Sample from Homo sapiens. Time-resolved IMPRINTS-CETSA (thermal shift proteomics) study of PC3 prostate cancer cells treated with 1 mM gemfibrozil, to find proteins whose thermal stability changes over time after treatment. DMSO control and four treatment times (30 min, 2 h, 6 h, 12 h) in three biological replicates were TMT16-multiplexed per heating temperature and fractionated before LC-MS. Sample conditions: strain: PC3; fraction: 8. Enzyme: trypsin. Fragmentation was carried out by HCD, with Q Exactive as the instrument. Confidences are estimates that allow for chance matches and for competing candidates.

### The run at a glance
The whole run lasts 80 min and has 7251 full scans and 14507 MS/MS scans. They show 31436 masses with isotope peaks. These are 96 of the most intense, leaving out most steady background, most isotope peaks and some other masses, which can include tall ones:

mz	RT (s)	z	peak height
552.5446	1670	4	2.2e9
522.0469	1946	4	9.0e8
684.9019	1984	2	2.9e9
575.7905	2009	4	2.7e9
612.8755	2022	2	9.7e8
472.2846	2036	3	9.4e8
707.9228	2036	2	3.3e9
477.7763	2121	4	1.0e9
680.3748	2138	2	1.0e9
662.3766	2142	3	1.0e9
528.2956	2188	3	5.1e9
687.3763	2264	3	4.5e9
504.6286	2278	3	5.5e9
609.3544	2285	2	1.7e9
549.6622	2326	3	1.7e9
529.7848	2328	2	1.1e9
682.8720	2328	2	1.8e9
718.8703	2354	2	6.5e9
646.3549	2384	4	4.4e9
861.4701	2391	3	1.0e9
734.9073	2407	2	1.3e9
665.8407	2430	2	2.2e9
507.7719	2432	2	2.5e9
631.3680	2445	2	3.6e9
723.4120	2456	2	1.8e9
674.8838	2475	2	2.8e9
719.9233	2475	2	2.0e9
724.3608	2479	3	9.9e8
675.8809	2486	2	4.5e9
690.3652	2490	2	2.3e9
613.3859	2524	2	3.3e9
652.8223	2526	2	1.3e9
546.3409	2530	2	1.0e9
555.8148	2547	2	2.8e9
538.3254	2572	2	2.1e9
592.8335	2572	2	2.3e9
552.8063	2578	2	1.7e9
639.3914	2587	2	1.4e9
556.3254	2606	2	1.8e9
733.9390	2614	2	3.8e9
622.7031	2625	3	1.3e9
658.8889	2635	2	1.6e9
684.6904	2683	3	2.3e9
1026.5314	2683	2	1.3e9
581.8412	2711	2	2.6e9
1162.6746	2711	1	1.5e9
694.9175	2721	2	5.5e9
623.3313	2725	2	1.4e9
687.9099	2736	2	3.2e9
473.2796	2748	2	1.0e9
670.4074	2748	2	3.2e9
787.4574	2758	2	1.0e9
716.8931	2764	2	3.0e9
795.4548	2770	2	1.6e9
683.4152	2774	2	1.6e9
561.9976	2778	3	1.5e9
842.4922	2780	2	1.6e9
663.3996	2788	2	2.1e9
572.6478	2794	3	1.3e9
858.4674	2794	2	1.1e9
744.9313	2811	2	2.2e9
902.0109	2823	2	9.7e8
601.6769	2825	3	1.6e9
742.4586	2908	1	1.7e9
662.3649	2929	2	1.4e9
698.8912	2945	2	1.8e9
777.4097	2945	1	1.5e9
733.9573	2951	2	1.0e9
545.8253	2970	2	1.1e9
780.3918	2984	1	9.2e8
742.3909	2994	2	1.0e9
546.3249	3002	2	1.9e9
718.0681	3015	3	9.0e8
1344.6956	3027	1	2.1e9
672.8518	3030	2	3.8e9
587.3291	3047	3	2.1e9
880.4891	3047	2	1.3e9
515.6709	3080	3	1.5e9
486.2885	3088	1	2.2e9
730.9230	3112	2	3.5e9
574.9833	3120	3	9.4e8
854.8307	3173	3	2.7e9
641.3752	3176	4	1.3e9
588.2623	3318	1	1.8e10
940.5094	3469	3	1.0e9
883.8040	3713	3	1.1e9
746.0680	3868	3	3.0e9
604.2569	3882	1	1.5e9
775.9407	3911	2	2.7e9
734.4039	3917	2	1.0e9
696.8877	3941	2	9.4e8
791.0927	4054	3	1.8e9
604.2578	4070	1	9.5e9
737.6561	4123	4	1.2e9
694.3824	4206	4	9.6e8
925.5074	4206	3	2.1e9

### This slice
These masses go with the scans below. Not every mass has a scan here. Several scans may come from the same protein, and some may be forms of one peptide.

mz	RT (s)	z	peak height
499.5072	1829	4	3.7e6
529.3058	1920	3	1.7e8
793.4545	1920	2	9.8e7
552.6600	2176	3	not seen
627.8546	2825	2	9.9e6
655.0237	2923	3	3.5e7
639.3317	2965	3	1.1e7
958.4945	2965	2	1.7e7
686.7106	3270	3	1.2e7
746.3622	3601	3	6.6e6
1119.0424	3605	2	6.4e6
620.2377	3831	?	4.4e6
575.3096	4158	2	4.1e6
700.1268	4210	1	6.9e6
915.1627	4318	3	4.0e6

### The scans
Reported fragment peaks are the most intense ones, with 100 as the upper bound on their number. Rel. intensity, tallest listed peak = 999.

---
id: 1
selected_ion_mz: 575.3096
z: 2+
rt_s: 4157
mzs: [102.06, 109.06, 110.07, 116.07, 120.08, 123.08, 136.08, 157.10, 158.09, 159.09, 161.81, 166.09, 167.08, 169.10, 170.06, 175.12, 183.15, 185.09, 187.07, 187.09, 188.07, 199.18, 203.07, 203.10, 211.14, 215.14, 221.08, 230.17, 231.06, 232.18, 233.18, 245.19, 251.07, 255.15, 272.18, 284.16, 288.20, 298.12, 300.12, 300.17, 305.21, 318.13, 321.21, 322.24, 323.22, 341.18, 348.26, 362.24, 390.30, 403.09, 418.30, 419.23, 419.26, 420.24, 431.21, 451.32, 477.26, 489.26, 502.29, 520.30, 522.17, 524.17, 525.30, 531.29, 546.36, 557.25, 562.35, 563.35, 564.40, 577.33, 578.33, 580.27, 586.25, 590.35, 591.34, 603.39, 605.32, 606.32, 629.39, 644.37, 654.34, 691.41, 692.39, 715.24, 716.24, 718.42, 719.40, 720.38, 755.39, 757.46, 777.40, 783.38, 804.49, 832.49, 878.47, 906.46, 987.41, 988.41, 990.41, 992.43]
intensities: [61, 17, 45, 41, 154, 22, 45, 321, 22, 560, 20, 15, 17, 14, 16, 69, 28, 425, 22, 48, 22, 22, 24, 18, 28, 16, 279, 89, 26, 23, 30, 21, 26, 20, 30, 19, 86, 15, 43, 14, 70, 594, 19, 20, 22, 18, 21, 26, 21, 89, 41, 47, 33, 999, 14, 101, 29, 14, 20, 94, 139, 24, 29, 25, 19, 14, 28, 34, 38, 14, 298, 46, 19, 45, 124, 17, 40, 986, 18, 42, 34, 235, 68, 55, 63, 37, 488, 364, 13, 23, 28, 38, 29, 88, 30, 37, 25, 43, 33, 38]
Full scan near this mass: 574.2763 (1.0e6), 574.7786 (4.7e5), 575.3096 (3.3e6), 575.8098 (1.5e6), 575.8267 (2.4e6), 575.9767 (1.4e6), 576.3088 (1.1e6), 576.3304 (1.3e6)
Fragment assignments: none
Plausible peptides: not identified

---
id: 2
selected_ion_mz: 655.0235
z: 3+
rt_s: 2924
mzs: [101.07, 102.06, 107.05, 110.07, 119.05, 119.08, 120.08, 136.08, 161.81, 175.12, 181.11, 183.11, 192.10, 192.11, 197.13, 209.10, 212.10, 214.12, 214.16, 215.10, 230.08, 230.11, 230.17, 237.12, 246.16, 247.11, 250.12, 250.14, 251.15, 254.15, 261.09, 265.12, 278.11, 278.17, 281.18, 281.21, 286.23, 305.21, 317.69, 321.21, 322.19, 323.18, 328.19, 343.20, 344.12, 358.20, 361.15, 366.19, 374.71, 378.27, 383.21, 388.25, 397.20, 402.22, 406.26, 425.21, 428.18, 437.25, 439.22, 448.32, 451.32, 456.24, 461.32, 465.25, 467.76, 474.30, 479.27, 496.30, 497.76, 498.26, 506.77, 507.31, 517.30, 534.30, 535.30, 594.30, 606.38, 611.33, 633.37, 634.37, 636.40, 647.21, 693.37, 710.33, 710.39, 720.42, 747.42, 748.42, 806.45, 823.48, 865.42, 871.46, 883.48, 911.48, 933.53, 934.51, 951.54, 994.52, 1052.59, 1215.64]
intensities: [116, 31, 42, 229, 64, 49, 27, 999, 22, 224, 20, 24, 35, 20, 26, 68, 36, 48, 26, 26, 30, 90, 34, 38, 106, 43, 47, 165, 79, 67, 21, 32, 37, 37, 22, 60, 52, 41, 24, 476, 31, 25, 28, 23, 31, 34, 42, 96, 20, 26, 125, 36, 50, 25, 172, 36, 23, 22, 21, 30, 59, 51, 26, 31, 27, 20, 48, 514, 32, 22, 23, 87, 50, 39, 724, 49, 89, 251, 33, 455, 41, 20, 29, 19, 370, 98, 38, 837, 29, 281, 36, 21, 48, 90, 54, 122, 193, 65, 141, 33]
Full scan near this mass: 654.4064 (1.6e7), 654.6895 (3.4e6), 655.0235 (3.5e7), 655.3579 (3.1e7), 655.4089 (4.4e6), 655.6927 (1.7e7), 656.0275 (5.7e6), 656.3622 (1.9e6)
Fragment assignments: Q immonium at 101.07, E immonium at 102.06, H immonium at 110.07, Y immonium at 136.08, y1 at 175.12, internal-HA-CO at 181.11, y3++ at 192.11, internal-HA at 209.10, internal-TQ-H2O at 212.10, internal-VN at 214.12, internal-VD at 215.10, internal-TQ at 230.11, internal-YT-CO at 237.12, y2 at 246.16, internal-YT-H2O at 247.11, internal-NY-CO at 250.12, internal-LH at 251.15, internal-YT at 265.12, internal-NY at 278.11, whole tag at 305.21, internal-LHA at 322.19, internal-LVD at 328.19, internal-TQL at 343.20, y3-NH3 at 366.19, a1 at 378.27, y3 at 383.21, b1 at 406.26, internal-QLVD at 456.24, internal-VDLH at 465.25, y8-NH3++ at 467.76, y4-NH3 at 479.27, y4 at 496.30, a2 at 507.31, b2-H2O at 517.30, b2 at 535.30, y5-NH3 at 594.30, a3 at 606.38, y5 at 611.33, b3 at 634.37, y6-NH3 at 693.37, y6 at 710.39, a4 at 720.42, b4 at 748.42, y7-NH3 at 806.45, y7 at 823.48, a5 at 883.48, b5 at 911.48, y8-H2O at 933.53, y8-NH3 at 934.51, y8 at 951.54, b6-H2O at 994.52, y9 at 1052.59, y10 at 1215.64
Plausible peptides: {"(tmtpro)-TEVNYTQLVDLHAR": 0.99}
Source protein: Phospholipid hydroperoxide glutathione peroxidase GPX4 (GPX4, P36969)

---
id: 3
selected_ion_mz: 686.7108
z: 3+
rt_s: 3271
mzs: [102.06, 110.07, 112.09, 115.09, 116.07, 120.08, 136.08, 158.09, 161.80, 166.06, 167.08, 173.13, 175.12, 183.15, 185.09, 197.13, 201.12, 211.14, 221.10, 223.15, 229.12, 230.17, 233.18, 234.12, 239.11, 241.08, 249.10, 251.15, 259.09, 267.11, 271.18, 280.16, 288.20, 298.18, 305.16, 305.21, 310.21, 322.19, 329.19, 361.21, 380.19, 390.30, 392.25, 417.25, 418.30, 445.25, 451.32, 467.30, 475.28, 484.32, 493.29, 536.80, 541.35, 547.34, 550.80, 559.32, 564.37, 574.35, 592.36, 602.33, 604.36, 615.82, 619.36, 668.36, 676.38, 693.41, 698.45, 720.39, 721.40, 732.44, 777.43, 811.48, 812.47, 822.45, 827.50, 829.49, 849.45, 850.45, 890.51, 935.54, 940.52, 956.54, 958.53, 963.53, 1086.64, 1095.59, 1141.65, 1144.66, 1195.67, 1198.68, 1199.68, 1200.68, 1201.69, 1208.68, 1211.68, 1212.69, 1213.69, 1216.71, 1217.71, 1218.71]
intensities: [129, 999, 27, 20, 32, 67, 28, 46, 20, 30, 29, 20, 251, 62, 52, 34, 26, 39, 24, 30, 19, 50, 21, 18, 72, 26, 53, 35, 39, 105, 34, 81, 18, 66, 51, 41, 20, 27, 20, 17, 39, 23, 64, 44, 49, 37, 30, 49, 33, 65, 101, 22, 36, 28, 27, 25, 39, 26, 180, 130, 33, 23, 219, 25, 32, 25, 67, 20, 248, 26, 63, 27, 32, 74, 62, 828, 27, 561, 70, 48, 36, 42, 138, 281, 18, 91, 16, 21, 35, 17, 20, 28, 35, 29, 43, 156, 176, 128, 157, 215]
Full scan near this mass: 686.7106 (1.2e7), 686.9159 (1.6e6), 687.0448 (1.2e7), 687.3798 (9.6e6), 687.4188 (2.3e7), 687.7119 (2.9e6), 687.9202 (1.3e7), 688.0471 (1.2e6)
Fragment assignments: E immonium at 102.06, H immonium at 110.07, R-NH3 immonium at 112.09, F immonium at 120.08, y1-NH3 at 158.09, internal-PS-H2O at 167.08, internal-TV-CO at 173.13, y1 at 175.12, internal-PI-CO at 183.15, internal-PS at 185.09, internal-TV at 201.12, internal-PI at 211.14, internal-LH-CO at 223.15, internal-VE at 229.12, internal-HE-CO at 239.11, internal-EE-H2O at 241.08, internal-HE-H2O at 249.10, internal-LH at 251.15, internal-EE at 259.09, internal-HE at 267.11, internal-IPS-H2O at 280.16, internal-IPS at 298.18, y2-NH3 at 305.16, whole tag at 305.21, y2 at 322.19, internal-ELH at 380.19, b1 at 392.25, internal-PSLF at 445.25, b2-H2O at 475.28, b2 at 493.29, b7++ at 550.80, a3 at 564.37, b3-H2O at 574.35, b3 at 592.36, y5-NH3 at 602.33, y5 at 619.36, a4 at 693.41, b10++ at 720.39, b4 at 721.40, y6 at 732.44, y7-H2O at 811.48, y7-NH3 at 812.47, a5 at 822.45, y7 at 829.49, b5 at 850.45, a6 at 935.54, y8-H2O at 940.52, y8 at 958.53, b6 at 963.53, y9 at 1095.59, y10 at 1208.68
Plausible peptides: {"(tmtpro)-STVEELHEPIPSLFR": 0.99}
Source protein: Twisted gastrulation protein homolog 1 (TWSG1, Q9GZX9)
Another precursor seems to contribute: (tmtpro)-LEETLPVIR/2 at m/z 687.42, with y2 at 288.20, y4 at 484.32, b2 at 547.34, b3 at 676.38, y6 at 698.45, b4 at 777.43, y7 at 827.50, b5 at 890.51, y8 at 956.54, b7 at 1086.64

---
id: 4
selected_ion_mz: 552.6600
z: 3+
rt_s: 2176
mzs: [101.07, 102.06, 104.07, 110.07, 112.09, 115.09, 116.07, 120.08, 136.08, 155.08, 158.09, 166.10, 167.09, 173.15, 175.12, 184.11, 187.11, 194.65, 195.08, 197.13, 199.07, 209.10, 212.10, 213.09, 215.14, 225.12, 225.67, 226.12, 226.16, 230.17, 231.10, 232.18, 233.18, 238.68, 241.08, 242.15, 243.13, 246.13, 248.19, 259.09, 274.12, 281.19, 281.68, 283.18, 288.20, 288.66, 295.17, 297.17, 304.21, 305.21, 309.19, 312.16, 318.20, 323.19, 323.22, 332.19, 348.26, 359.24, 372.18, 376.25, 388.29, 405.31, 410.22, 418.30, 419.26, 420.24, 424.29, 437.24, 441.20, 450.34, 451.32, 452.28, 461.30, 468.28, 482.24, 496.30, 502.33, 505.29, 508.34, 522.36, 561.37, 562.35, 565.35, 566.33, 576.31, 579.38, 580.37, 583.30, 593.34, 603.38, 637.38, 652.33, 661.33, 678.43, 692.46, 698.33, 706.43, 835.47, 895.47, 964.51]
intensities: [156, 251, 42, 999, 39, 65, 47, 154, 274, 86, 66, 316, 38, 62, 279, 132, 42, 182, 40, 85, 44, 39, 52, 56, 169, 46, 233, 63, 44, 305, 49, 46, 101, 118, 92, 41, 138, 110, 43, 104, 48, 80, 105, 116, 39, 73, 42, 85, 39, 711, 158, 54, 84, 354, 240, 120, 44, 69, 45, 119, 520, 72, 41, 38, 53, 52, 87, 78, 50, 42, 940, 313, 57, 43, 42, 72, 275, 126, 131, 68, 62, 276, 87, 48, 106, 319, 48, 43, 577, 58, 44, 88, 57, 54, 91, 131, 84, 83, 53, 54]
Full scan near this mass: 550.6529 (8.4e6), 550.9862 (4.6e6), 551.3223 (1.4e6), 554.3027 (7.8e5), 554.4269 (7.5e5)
Fragment assignments: Q immonium at 101.07, E immonium at 102.06, y1++ at 226.16, y2-NH3++ at 281.68, b2-NH3++ at 288.66, b2++ at 297.17, whole tag at 305.21, internal-LEE at 372.18, a1 at 405.31, y1 at 451.32, y2-H2O at 561.37, y2-NH3 at 562.35, a2 at 565.35, b2-NH3 at 576.31, y2 at 579.38, b2 at 593.34, a3 at 678.43, y3 at 692.46, b3 at 706.43, b4 at 835.47, b5 at 964.51
Plausible peptides: {"K(tmtpro)C(cam)LEELQK(tmtpro)": 0.80}
Source protein: Proteasome subunit beta type-2 (PSMB2, P49721), if the peptide is right

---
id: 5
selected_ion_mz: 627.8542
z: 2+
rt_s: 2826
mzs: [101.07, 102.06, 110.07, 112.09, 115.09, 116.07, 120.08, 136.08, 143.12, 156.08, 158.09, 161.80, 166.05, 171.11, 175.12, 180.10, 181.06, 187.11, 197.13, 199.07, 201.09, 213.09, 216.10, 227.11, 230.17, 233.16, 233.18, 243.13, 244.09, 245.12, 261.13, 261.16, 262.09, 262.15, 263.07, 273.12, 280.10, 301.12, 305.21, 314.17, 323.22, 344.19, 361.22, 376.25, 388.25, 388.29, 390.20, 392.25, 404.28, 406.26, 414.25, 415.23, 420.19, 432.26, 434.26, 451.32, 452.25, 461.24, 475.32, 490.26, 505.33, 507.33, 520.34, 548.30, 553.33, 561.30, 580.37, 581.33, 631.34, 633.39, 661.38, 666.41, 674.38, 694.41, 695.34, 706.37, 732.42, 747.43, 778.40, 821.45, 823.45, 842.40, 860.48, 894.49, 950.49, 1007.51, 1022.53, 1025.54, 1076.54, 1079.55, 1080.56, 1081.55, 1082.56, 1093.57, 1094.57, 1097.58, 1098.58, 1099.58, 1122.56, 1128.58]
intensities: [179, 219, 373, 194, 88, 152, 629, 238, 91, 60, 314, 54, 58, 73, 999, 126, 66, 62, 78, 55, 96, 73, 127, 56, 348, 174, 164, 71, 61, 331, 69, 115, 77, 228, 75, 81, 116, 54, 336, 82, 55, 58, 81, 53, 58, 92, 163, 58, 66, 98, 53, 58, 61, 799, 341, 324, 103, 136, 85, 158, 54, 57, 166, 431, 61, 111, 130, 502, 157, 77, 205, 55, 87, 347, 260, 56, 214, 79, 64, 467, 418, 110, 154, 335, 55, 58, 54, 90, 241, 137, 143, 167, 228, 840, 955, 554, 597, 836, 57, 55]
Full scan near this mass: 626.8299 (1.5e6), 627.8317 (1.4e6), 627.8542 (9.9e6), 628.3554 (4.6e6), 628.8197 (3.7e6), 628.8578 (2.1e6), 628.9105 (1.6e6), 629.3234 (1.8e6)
Fragment assignments: E immonium at 102.06, R-NH3 immonium at 112.09, F immonium at 120.08, y1-NH3 at 158.09, y1 at 175.12, y2-NH3 at 245.12, y2 at 262.15, whole tag at 305.21, internal-IEA at 314.17, y3-NH3 at 344.19, y3 at 361.22, internal-FIE at 390.20, a1 at 406.26, y4-H2O at 414.25, y4-NH3 at 415.23, y4 at 432.26, b1 at 434.26, internal-FIEA at 461.24, a2 at 553.33, y5 at 561.30, b2 at 581.33, a3 at 666.41, y6 at 674.38, b3 at 694.41, y7 at 821.45, b4 at 823.45, b5 at 894.49
Plausible peptides: {"(tmtpro)-EFIEAVSR": 0.99}
Source protein: Protein DOP1B (DOP1B, Q9Y3R5)

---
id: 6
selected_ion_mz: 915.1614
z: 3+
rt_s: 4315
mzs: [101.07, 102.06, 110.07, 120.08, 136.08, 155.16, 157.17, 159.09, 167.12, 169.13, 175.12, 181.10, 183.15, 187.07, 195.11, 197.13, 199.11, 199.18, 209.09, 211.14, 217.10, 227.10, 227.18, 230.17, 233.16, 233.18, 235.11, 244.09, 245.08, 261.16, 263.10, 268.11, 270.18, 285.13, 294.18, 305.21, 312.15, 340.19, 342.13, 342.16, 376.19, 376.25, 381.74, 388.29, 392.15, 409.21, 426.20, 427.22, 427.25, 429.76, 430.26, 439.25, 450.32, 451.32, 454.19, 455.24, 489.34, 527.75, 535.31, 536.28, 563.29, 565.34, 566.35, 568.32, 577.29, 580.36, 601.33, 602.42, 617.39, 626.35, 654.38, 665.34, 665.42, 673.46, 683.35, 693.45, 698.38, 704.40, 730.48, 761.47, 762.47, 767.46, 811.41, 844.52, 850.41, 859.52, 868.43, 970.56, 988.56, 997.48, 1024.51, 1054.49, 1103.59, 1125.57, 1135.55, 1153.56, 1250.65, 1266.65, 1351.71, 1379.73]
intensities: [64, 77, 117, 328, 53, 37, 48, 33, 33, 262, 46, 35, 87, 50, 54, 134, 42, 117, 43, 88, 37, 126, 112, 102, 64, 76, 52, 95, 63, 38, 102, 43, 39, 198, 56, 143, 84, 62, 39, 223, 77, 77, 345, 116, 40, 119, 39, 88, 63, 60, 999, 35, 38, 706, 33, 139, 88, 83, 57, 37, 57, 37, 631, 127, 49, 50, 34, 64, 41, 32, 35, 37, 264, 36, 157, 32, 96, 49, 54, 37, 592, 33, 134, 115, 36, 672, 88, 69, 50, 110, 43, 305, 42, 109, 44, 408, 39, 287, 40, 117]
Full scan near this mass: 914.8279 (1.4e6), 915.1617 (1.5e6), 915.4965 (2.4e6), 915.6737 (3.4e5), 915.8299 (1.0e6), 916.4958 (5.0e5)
Fragment assignments: E immonium at 102.06, F immonium at 120.08, whole tag at 305.21, b1 at 376.25, y1 at 451.32, b2 at 536.28, y2 at 580.36, b3-H2O at 665.34, b3 at 683.35, y3 at 693.45, b7 at 1024.51, y17++ at 1103.59, a8 at 1125.57, b8-H2O at 1135.55, b8 at 1153.56, b9 at 1266.65
Plausible peptides: {"(tmtpro)-AC(cam)FGGNIELFVFFNGALEK(tmtpro) at M+2": 0.98}
Source protein: Constitutive coactivator of PPAR-gamma-like protein 1 (FAM120A, Q9NZB2)

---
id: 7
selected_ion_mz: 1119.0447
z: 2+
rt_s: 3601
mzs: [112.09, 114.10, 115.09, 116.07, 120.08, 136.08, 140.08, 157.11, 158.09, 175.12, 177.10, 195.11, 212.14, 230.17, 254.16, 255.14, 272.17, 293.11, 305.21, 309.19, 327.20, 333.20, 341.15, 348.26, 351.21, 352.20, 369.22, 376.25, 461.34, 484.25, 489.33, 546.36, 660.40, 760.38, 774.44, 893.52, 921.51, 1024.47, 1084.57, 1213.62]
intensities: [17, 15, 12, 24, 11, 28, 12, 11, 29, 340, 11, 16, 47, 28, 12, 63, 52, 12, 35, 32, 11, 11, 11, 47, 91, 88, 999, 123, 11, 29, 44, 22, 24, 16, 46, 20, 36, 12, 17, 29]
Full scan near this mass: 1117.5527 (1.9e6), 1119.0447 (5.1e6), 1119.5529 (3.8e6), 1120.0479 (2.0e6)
Fragment assignments: R-NH3 immonium at 112.09, F immonium at 120.08, Y immonium at 136.08, y1-H2O at 157.11, y1-NH3 at 158.09, y1 at 175.12, internal-PP at 195.11, y2-H2O at 254.16, y2-NH3 at 255.14, y2 at 272.17, internal-YE at 293.11, whole tag at 305.21, a1 at 348.26, y3-H2O at 351.21, y3-NH3 at 352.20, y3 at 369.22, b1 at 376.25, a2 at 461.34, y4 at 484.25, b2 at 489.33, b3 at 546.36, b4 at 660.40, b5 at 774.44, a6 at 893.52, b6 at 921.51, y8 at 1024.47, b7 at 1084.57, b8 at 1213.62
Plausible peptides: {"(tmtpro)-ALGNNFYEYYVDDPPR": 0.99}
Source protein: GTP cyclohydrolase 1 feedback regulatory protein (GCHFR, P30047)

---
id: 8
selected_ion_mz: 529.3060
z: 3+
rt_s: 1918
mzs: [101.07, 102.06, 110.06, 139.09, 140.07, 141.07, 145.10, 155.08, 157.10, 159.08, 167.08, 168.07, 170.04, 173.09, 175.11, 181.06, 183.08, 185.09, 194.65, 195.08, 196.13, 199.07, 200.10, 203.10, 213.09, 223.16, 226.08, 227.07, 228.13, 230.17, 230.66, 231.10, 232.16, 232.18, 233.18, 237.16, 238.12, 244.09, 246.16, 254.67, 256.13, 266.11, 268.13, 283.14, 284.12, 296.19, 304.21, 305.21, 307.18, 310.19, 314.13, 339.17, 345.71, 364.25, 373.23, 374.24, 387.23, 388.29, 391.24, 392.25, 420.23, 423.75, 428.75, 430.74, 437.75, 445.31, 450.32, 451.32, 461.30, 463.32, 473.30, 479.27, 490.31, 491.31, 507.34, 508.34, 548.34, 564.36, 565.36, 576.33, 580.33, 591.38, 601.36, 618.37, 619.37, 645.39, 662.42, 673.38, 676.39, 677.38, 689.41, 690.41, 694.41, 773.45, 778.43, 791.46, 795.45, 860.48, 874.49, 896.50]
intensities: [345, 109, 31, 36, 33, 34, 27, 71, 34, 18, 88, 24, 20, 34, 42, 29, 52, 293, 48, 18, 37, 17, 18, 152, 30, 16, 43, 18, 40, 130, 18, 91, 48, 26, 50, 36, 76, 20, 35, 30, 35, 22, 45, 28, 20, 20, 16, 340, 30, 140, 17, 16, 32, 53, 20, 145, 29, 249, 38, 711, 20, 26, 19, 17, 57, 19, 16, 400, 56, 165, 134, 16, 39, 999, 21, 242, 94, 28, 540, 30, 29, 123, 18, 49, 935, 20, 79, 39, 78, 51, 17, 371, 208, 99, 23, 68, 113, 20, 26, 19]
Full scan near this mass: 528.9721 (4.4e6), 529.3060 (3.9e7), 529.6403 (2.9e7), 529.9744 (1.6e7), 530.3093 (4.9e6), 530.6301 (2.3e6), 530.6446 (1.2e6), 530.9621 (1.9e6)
Fragment assignments: Q immonium at 101.07, E immonium at 102.06, internal-AT-CO at 145.10, internal-AT-H2O at 155.08, internal-AT at 173.09, internal-TT-CO at 175.11, internal-TT-H2O at 185.09, internal-QA at 200.10, internal-TT at 203.10, internal-TE-H2O at 213.09, internal-EN-H2O at 226.08, internal-VQ at 228.13, internal-TE at 231.10, internal-EN at 244.09, whole tag at 305.21, a1 at 364.25, b1 at 392.25, y1 at 451.32, a2 at 463.32, b2-H2O at 473.30, b2 at 491.31, y2-NH3 at 548.34, y2 at 565.36, a3 at 591.38, b3-H2O at 601.36, b3 at 619.37, a4 at 662.42, b4-NH3 at 673.38, y3-H2O at 676.39, y3-NH3 at 677.38, b4 at 690.41, y3 at 694.41, b5-H2O at 773.45, y4-NH3 at 778.43, b5 at 791.46, y4 at 795.45, b6-H2O at 874.49, y5 at 896.50
Plausible peptides: {"(tmtpro)-SVQATTENK(tmtpro)": 0.99}
Source protein: Delta(3,5)-Delta(2,4)-dienoyl-CoA isomerase, mitochondrial (ECH1, Q13011)

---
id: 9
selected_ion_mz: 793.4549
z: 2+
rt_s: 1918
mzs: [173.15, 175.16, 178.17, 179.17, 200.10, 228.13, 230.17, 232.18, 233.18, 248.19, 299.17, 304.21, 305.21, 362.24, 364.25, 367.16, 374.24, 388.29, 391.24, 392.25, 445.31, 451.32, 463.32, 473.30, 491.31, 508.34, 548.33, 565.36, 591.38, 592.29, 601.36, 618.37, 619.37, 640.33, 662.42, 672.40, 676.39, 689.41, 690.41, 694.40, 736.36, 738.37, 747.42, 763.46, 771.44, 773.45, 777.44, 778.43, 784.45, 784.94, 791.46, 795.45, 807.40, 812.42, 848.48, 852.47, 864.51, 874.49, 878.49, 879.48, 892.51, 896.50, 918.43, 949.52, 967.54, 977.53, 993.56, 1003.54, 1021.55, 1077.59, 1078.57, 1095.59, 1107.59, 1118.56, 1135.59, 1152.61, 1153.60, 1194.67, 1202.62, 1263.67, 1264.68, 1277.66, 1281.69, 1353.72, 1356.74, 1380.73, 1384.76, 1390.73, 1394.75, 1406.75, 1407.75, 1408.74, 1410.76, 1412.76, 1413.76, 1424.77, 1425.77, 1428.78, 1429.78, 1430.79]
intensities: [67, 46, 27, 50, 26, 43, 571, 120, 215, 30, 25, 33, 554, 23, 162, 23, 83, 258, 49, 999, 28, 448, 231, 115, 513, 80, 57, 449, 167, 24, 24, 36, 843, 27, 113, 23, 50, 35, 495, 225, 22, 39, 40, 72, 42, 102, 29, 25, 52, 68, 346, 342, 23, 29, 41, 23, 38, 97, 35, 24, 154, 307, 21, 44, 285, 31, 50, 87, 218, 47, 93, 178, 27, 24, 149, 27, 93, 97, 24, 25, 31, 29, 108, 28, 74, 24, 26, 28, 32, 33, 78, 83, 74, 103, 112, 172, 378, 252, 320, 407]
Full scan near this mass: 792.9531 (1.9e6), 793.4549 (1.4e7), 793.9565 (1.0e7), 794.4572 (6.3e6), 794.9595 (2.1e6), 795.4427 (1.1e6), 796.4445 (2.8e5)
Same neutral mass as scan 8, at another charge and at about the same time. The peaks in common include that scan's b3, b4, b5, y1, y2, y3, y4 and y5.
Fragment assignments: internal-QA at 200.10, internal-VQ at 228.13, internal-VQA at 299.17, whole tag at 305.21, a1 at 364.25, b1 at 392.25, y1 at 451.32, a2 at 463.32, b2-H2O at 473.30, b2 at 491.31, y2-NH3 at 548.33, y2 at 565.36, a3 at 591.38, b3-H2O at 601.36, b3 at 619.37, a4 at 662.42, b4-H2O at 672.40, y3-H2O at 676.39, b4 at 690.41, y3 at 694.40, a5 at 763.46, b5-H2O at 773.45, y4-H2O at 777.44, y4-NH3 at 778.43, precursor-H2O++ at 784.45, precursor-NH3++ at 784.94, b5 at 791.46, y4 at 795.45, a6 at 864.51, b6-H2O at 874.49, y5-H2O at 878.49, y5-NH3 at 879.48, b6 at 892.51, y5 at 896.50, y6-H2O at 949.52, y6 at 967.54, a7 at 993.56, b7-H2O at 1003.54, b7 at 1021.55, y7-H2O at 1077.59, y7-NH3 at 1078.57, y7 at 1095.59, a8 at 1107.59, b8-NH3 at 1118.56, b8 at 1135.59, y8 at 1194.67
Plausible peptides: {"(tmtpro)-SVQATTENK(tmtpro)": 0.99}
Source protein: Delta(3,5)-Delta(2,4)-dienoyl-CoA isomerase, mitochondrial (ECH1, Q13011)

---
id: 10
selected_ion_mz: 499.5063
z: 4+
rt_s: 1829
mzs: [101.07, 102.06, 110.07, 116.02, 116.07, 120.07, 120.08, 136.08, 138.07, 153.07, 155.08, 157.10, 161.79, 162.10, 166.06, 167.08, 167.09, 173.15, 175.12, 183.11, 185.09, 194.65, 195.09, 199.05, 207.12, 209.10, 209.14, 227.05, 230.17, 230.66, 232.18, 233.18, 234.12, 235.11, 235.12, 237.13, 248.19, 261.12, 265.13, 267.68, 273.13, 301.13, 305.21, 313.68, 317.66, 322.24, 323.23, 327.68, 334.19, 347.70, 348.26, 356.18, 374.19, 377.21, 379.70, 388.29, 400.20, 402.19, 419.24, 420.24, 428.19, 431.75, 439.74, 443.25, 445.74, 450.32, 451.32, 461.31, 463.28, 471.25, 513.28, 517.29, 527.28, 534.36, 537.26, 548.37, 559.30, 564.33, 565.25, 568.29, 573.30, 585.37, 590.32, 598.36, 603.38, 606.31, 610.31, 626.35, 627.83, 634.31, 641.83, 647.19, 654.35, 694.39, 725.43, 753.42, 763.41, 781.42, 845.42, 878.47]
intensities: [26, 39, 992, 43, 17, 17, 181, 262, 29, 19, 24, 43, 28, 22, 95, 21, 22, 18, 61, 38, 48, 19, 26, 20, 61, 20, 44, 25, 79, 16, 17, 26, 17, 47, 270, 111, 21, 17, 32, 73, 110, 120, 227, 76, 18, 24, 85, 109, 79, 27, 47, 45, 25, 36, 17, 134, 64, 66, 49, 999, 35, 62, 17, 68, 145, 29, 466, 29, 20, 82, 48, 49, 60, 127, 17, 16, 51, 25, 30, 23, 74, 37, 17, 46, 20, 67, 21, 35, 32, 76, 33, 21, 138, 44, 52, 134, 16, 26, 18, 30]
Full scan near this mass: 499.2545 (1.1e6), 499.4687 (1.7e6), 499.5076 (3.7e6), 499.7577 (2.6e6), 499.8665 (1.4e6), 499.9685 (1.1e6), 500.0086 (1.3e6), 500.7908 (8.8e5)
Fragment assignments: H immonium at 110.07, Y immonium at 136.08, internal-PS-CO at 157.10, internal-PS-H2O at 167.08, internal-PS at 185.09, internal-PH-CO at 207.12, internal-HV-CO at 209.14, internal-PH at 235.12, internal-HV at 237.13, internal-YP at 261.12, internal-HY-CO at 273.13, internal-HY at 301.13, whole tag at 305.21, b3++ at 327.68, internal-PHV at 334.19, y3-CH4SO++ at 347.70, internal-HVH at 374.19, b4++ at 377.21, y3++ at 379.70, internal-VHY at 400.20, b1 at 420.24, b5++ at 445.74, y1 at 451.32, internal-PHVH at 471.25, b2 at 517.29, b6++ at 527.28, y2-CH4SO at 534.36, internal-HVHY at 537.26, y2 at 598.36, b8-H2O++ at 610.31, a3 at 626.35, internal-PHVHY at 634.31, b3 at 654.35, y3-CH4SO at 694.39, a4 at 725.43, b4 at 753.42, y4-CH4SO at 781.42, y4 at 845.42, y5-CH4SO at 878.47
Plausible peptides: {"(tmtpro)-DPHVHYPSC(cam)M(ox)K(tmtpro)": 0.99}
Source protein: Glucocorticoid-induced transcript 1 protein (GLCCI1, Q86VQ1)

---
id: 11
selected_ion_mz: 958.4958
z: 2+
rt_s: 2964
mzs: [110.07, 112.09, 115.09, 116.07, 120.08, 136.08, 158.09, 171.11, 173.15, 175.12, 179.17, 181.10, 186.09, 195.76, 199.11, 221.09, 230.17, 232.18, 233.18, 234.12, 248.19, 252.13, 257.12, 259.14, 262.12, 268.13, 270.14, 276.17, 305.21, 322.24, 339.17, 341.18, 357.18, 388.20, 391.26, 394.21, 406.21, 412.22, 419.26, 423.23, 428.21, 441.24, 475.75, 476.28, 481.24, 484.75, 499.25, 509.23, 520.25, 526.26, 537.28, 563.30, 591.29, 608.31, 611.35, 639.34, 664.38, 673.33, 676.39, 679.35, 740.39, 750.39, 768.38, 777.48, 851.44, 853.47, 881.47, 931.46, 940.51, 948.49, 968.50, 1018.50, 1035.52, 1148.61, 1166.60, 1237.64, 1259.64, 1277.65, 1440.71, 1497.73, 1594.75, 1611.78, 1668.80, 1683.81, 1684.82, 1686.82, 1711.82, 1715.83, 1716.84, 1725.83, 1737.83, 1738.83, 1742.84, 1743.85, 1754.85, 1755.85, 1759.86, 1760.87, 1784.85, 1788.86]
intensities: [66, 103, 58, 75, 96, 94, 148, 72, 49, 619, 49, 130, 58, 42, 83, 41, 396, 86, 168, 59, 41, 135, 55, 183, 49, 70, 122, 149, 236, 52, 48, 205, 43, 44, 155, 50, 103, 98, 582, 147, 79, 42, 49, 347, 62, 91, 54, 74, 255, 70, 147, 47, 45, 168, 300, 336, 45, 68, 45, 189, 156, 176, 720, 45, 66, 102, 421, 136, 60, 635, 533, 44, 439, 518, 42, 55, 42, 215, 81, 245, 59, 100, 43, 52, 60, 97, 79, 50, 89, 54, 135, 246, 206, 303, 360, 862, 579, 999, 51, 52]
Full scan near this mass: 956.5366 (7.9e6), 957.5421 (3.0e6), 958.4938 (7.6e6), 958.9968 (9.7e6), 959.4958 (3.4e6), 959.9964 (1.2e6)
Fragment assignments: R-NH3 immonium at 112.09, F immonium at 120.08, Y immonium at 136.08, y1-NH3 at 158.09, internal-PT-CO at 171.11, y1 at 175.12, internal-PT-H2O at 181.10, internal-AN at 186.09, internal-PT at 199.11, internal-GY at 221.09, internal-NF-CO at 234.12, internal-PTA-H2O at 252.13, internal-AAN at 257.12, y2-NH3 at 259.14, internal-NF at 262.12, internal-PTA at 270.14, y2 at 276.17, whole tag at 305.21, internal-PTAA at 341.18, internal-SPTA at 357.18, a1 at 391.26, y3-NH3 at 406.21, internal-PTAAA at 412.22, b1 at 419.26, y3 at 423.23, b2 at 476.28, y4-NH3 at 520.25, internal-PTAAAN at 526.26, y4 at 537.28, y5-NH3 at 591.29, y5 at 608.31, a3 at 611.35, b3 at 639.34, y6 at 679.35, a4 at 740.39, y7 at 750.39, b4 at 768.38, y8 at 851.44, a5 at 853.47, b5 at 881.47, y9-NH3 at 931.46, a6 at 940.51, y9 at 948.49, b6 at 968.50, y10-NH3 at 1018.50, y10 at 1035.52, y11 at 1148.61, b8 at 1166.60, b9 at 1237.64, y12-H2O at 1259.64, y12 at 1277.65, y13 at 1440.71, y14 at 1497.73
Plausible peptides: {"(tmtpro)-NGYELSPTAAANFTR": 0.99}
Source protein: Proteasome subunit beta type-2 (PSMB2, P49721)

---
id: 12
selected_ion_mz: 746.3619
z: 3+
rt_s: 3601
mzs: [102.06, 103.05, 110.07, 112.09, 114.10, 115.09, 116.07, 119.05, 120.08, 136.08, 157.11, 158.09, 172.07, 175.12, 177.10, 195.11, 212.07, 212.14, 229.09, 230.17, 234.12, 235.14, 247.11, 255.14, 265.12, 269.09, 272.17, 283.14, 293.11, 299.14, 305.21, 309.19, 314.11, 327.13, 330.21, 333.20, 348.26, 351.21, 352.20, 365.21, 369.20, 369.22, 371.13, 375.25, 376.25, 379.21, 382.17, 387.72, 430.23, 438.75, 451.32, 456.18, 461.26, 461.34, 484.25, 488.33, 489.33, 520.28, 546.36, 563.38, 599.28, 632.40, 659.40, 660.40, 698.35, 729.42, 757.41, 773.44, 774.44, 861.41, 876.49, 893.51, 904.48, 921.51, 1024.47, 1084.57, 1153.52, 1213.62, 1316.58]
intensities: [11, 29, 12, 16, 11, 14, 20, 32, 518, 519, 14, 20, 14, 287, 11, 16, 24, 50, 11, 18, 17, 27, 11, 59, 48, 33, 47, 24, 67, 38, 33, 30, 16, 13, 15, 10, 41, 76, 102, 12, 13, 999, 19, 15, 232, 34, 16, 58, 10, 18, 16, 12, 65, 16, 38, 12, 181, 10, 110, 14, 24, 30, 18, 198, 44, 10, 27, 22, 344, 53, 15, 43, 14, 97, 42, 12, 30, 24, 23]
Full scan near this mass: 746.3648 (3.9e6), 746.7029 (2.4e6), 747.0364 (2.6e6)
Same neutral mass as scan 7, in a different charge state and at about the same time. The peaks in common include that scan's b6, b7, b8, y1, y2, y3, y4 and y8.
Fragment assignments: E immonium at 102.06, R-NH3 immonium at 112.09, F immonium at 120.08, Y immonium at 136.08, y1-H2O at 157.11, y1-NH3 at 158.09, internal-GN at 172.07, y1 at 175.12, internal-PP at 195.11, internal-NN at 229.09, y2-NH3 at 255.14, internal-YE-CO at 265.12, y2 at 272.17, internal-YE at 293.11, internal-YY-CO at 299.14, whole tag at 305.21, internal-YY at 327.13, a1 at 348.26, y3-H2O at 351.21, y3-NH3 at 352.20, y3 at 369.22, b1 at 376.25, internal-YEY at 456.18, a2 at 461.34, y4 at 484.25, b2 at 489.33, b3 at 546.36, y5 at 599.28, a4 at 632.40, b4 at 660.40, y6 at 698.35, b5-NH3 at 757.41, b5 at 774.44, y7 at 861.41, a6 at 893.51, b6-NH3 at 904.48, b6 at 921.51, y8 at 1024.47, b7 at 1084.57, y9 at 1153.52, b8 at 1213.62, y10 at 1316.58
Plausible peptides: {"(tmtpro)-ALGNNFYEYYVDDPPR": 0.90}
Source protein: GTP cyclohydrolase 1 feedback regulatory protein (GCHFR, P30047)

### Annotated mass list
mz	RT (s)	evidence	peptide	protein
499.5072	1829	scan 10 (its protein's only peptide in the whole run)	(tmtpro)-DPHVHYPSC(cam)M(ox)K(tmtpro)	GLCCI1 (rests on one peptide)
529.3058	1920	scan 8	(tmtpro)-SVQATTENK(tmtpro)	ECH1
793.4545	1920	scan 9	(tmtpro)-SVQATTENK(tmtpro)	ECH1
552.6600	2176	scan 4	K(tmtpro)C(cam)LEELQK(tmtpro) (uncertain)	PSMB2, if the peptide is right
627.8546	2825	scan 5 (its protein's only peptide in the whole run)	(tmtpro)-EFIEAVSR	DOP1B (rests on one peptide)
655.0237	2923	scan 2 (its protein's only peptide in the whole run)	(tmtpro)-TEVNYTQLVDLHAR	GPX4 (rests on one peptide)
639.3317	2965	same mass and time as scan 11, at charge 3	(tmtpro)-NGYELSPTAAANFTR	PSMB2
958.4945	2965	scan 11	(tmtpro)-NGYELSPTAAANFTR	PSMB2
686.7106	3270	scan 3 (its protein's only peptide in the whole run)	(tmtpro)-STVEELHEPIPSLFR	TWSG1 (rests on one peptide)
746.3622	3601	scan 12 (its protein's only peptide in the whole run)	(tmtpro)-ALGNNFYEYYVDDPPR	GCHFR (rests on one peptide)
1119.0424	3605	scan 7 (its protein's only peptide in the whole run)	(tmtpro)-ALGNNFYEYYVDDPPR	GCHFR (rests on one peptide)
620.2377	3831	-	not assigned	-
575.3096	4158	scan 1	not assigned	-
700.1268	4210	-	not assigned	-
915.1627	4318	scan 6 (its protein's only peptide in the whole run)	(tmtpro)-AC(cam)FGGNIELFVFFNGALEK(tmtpro) at M+2	FAM120A (rests on one peptide)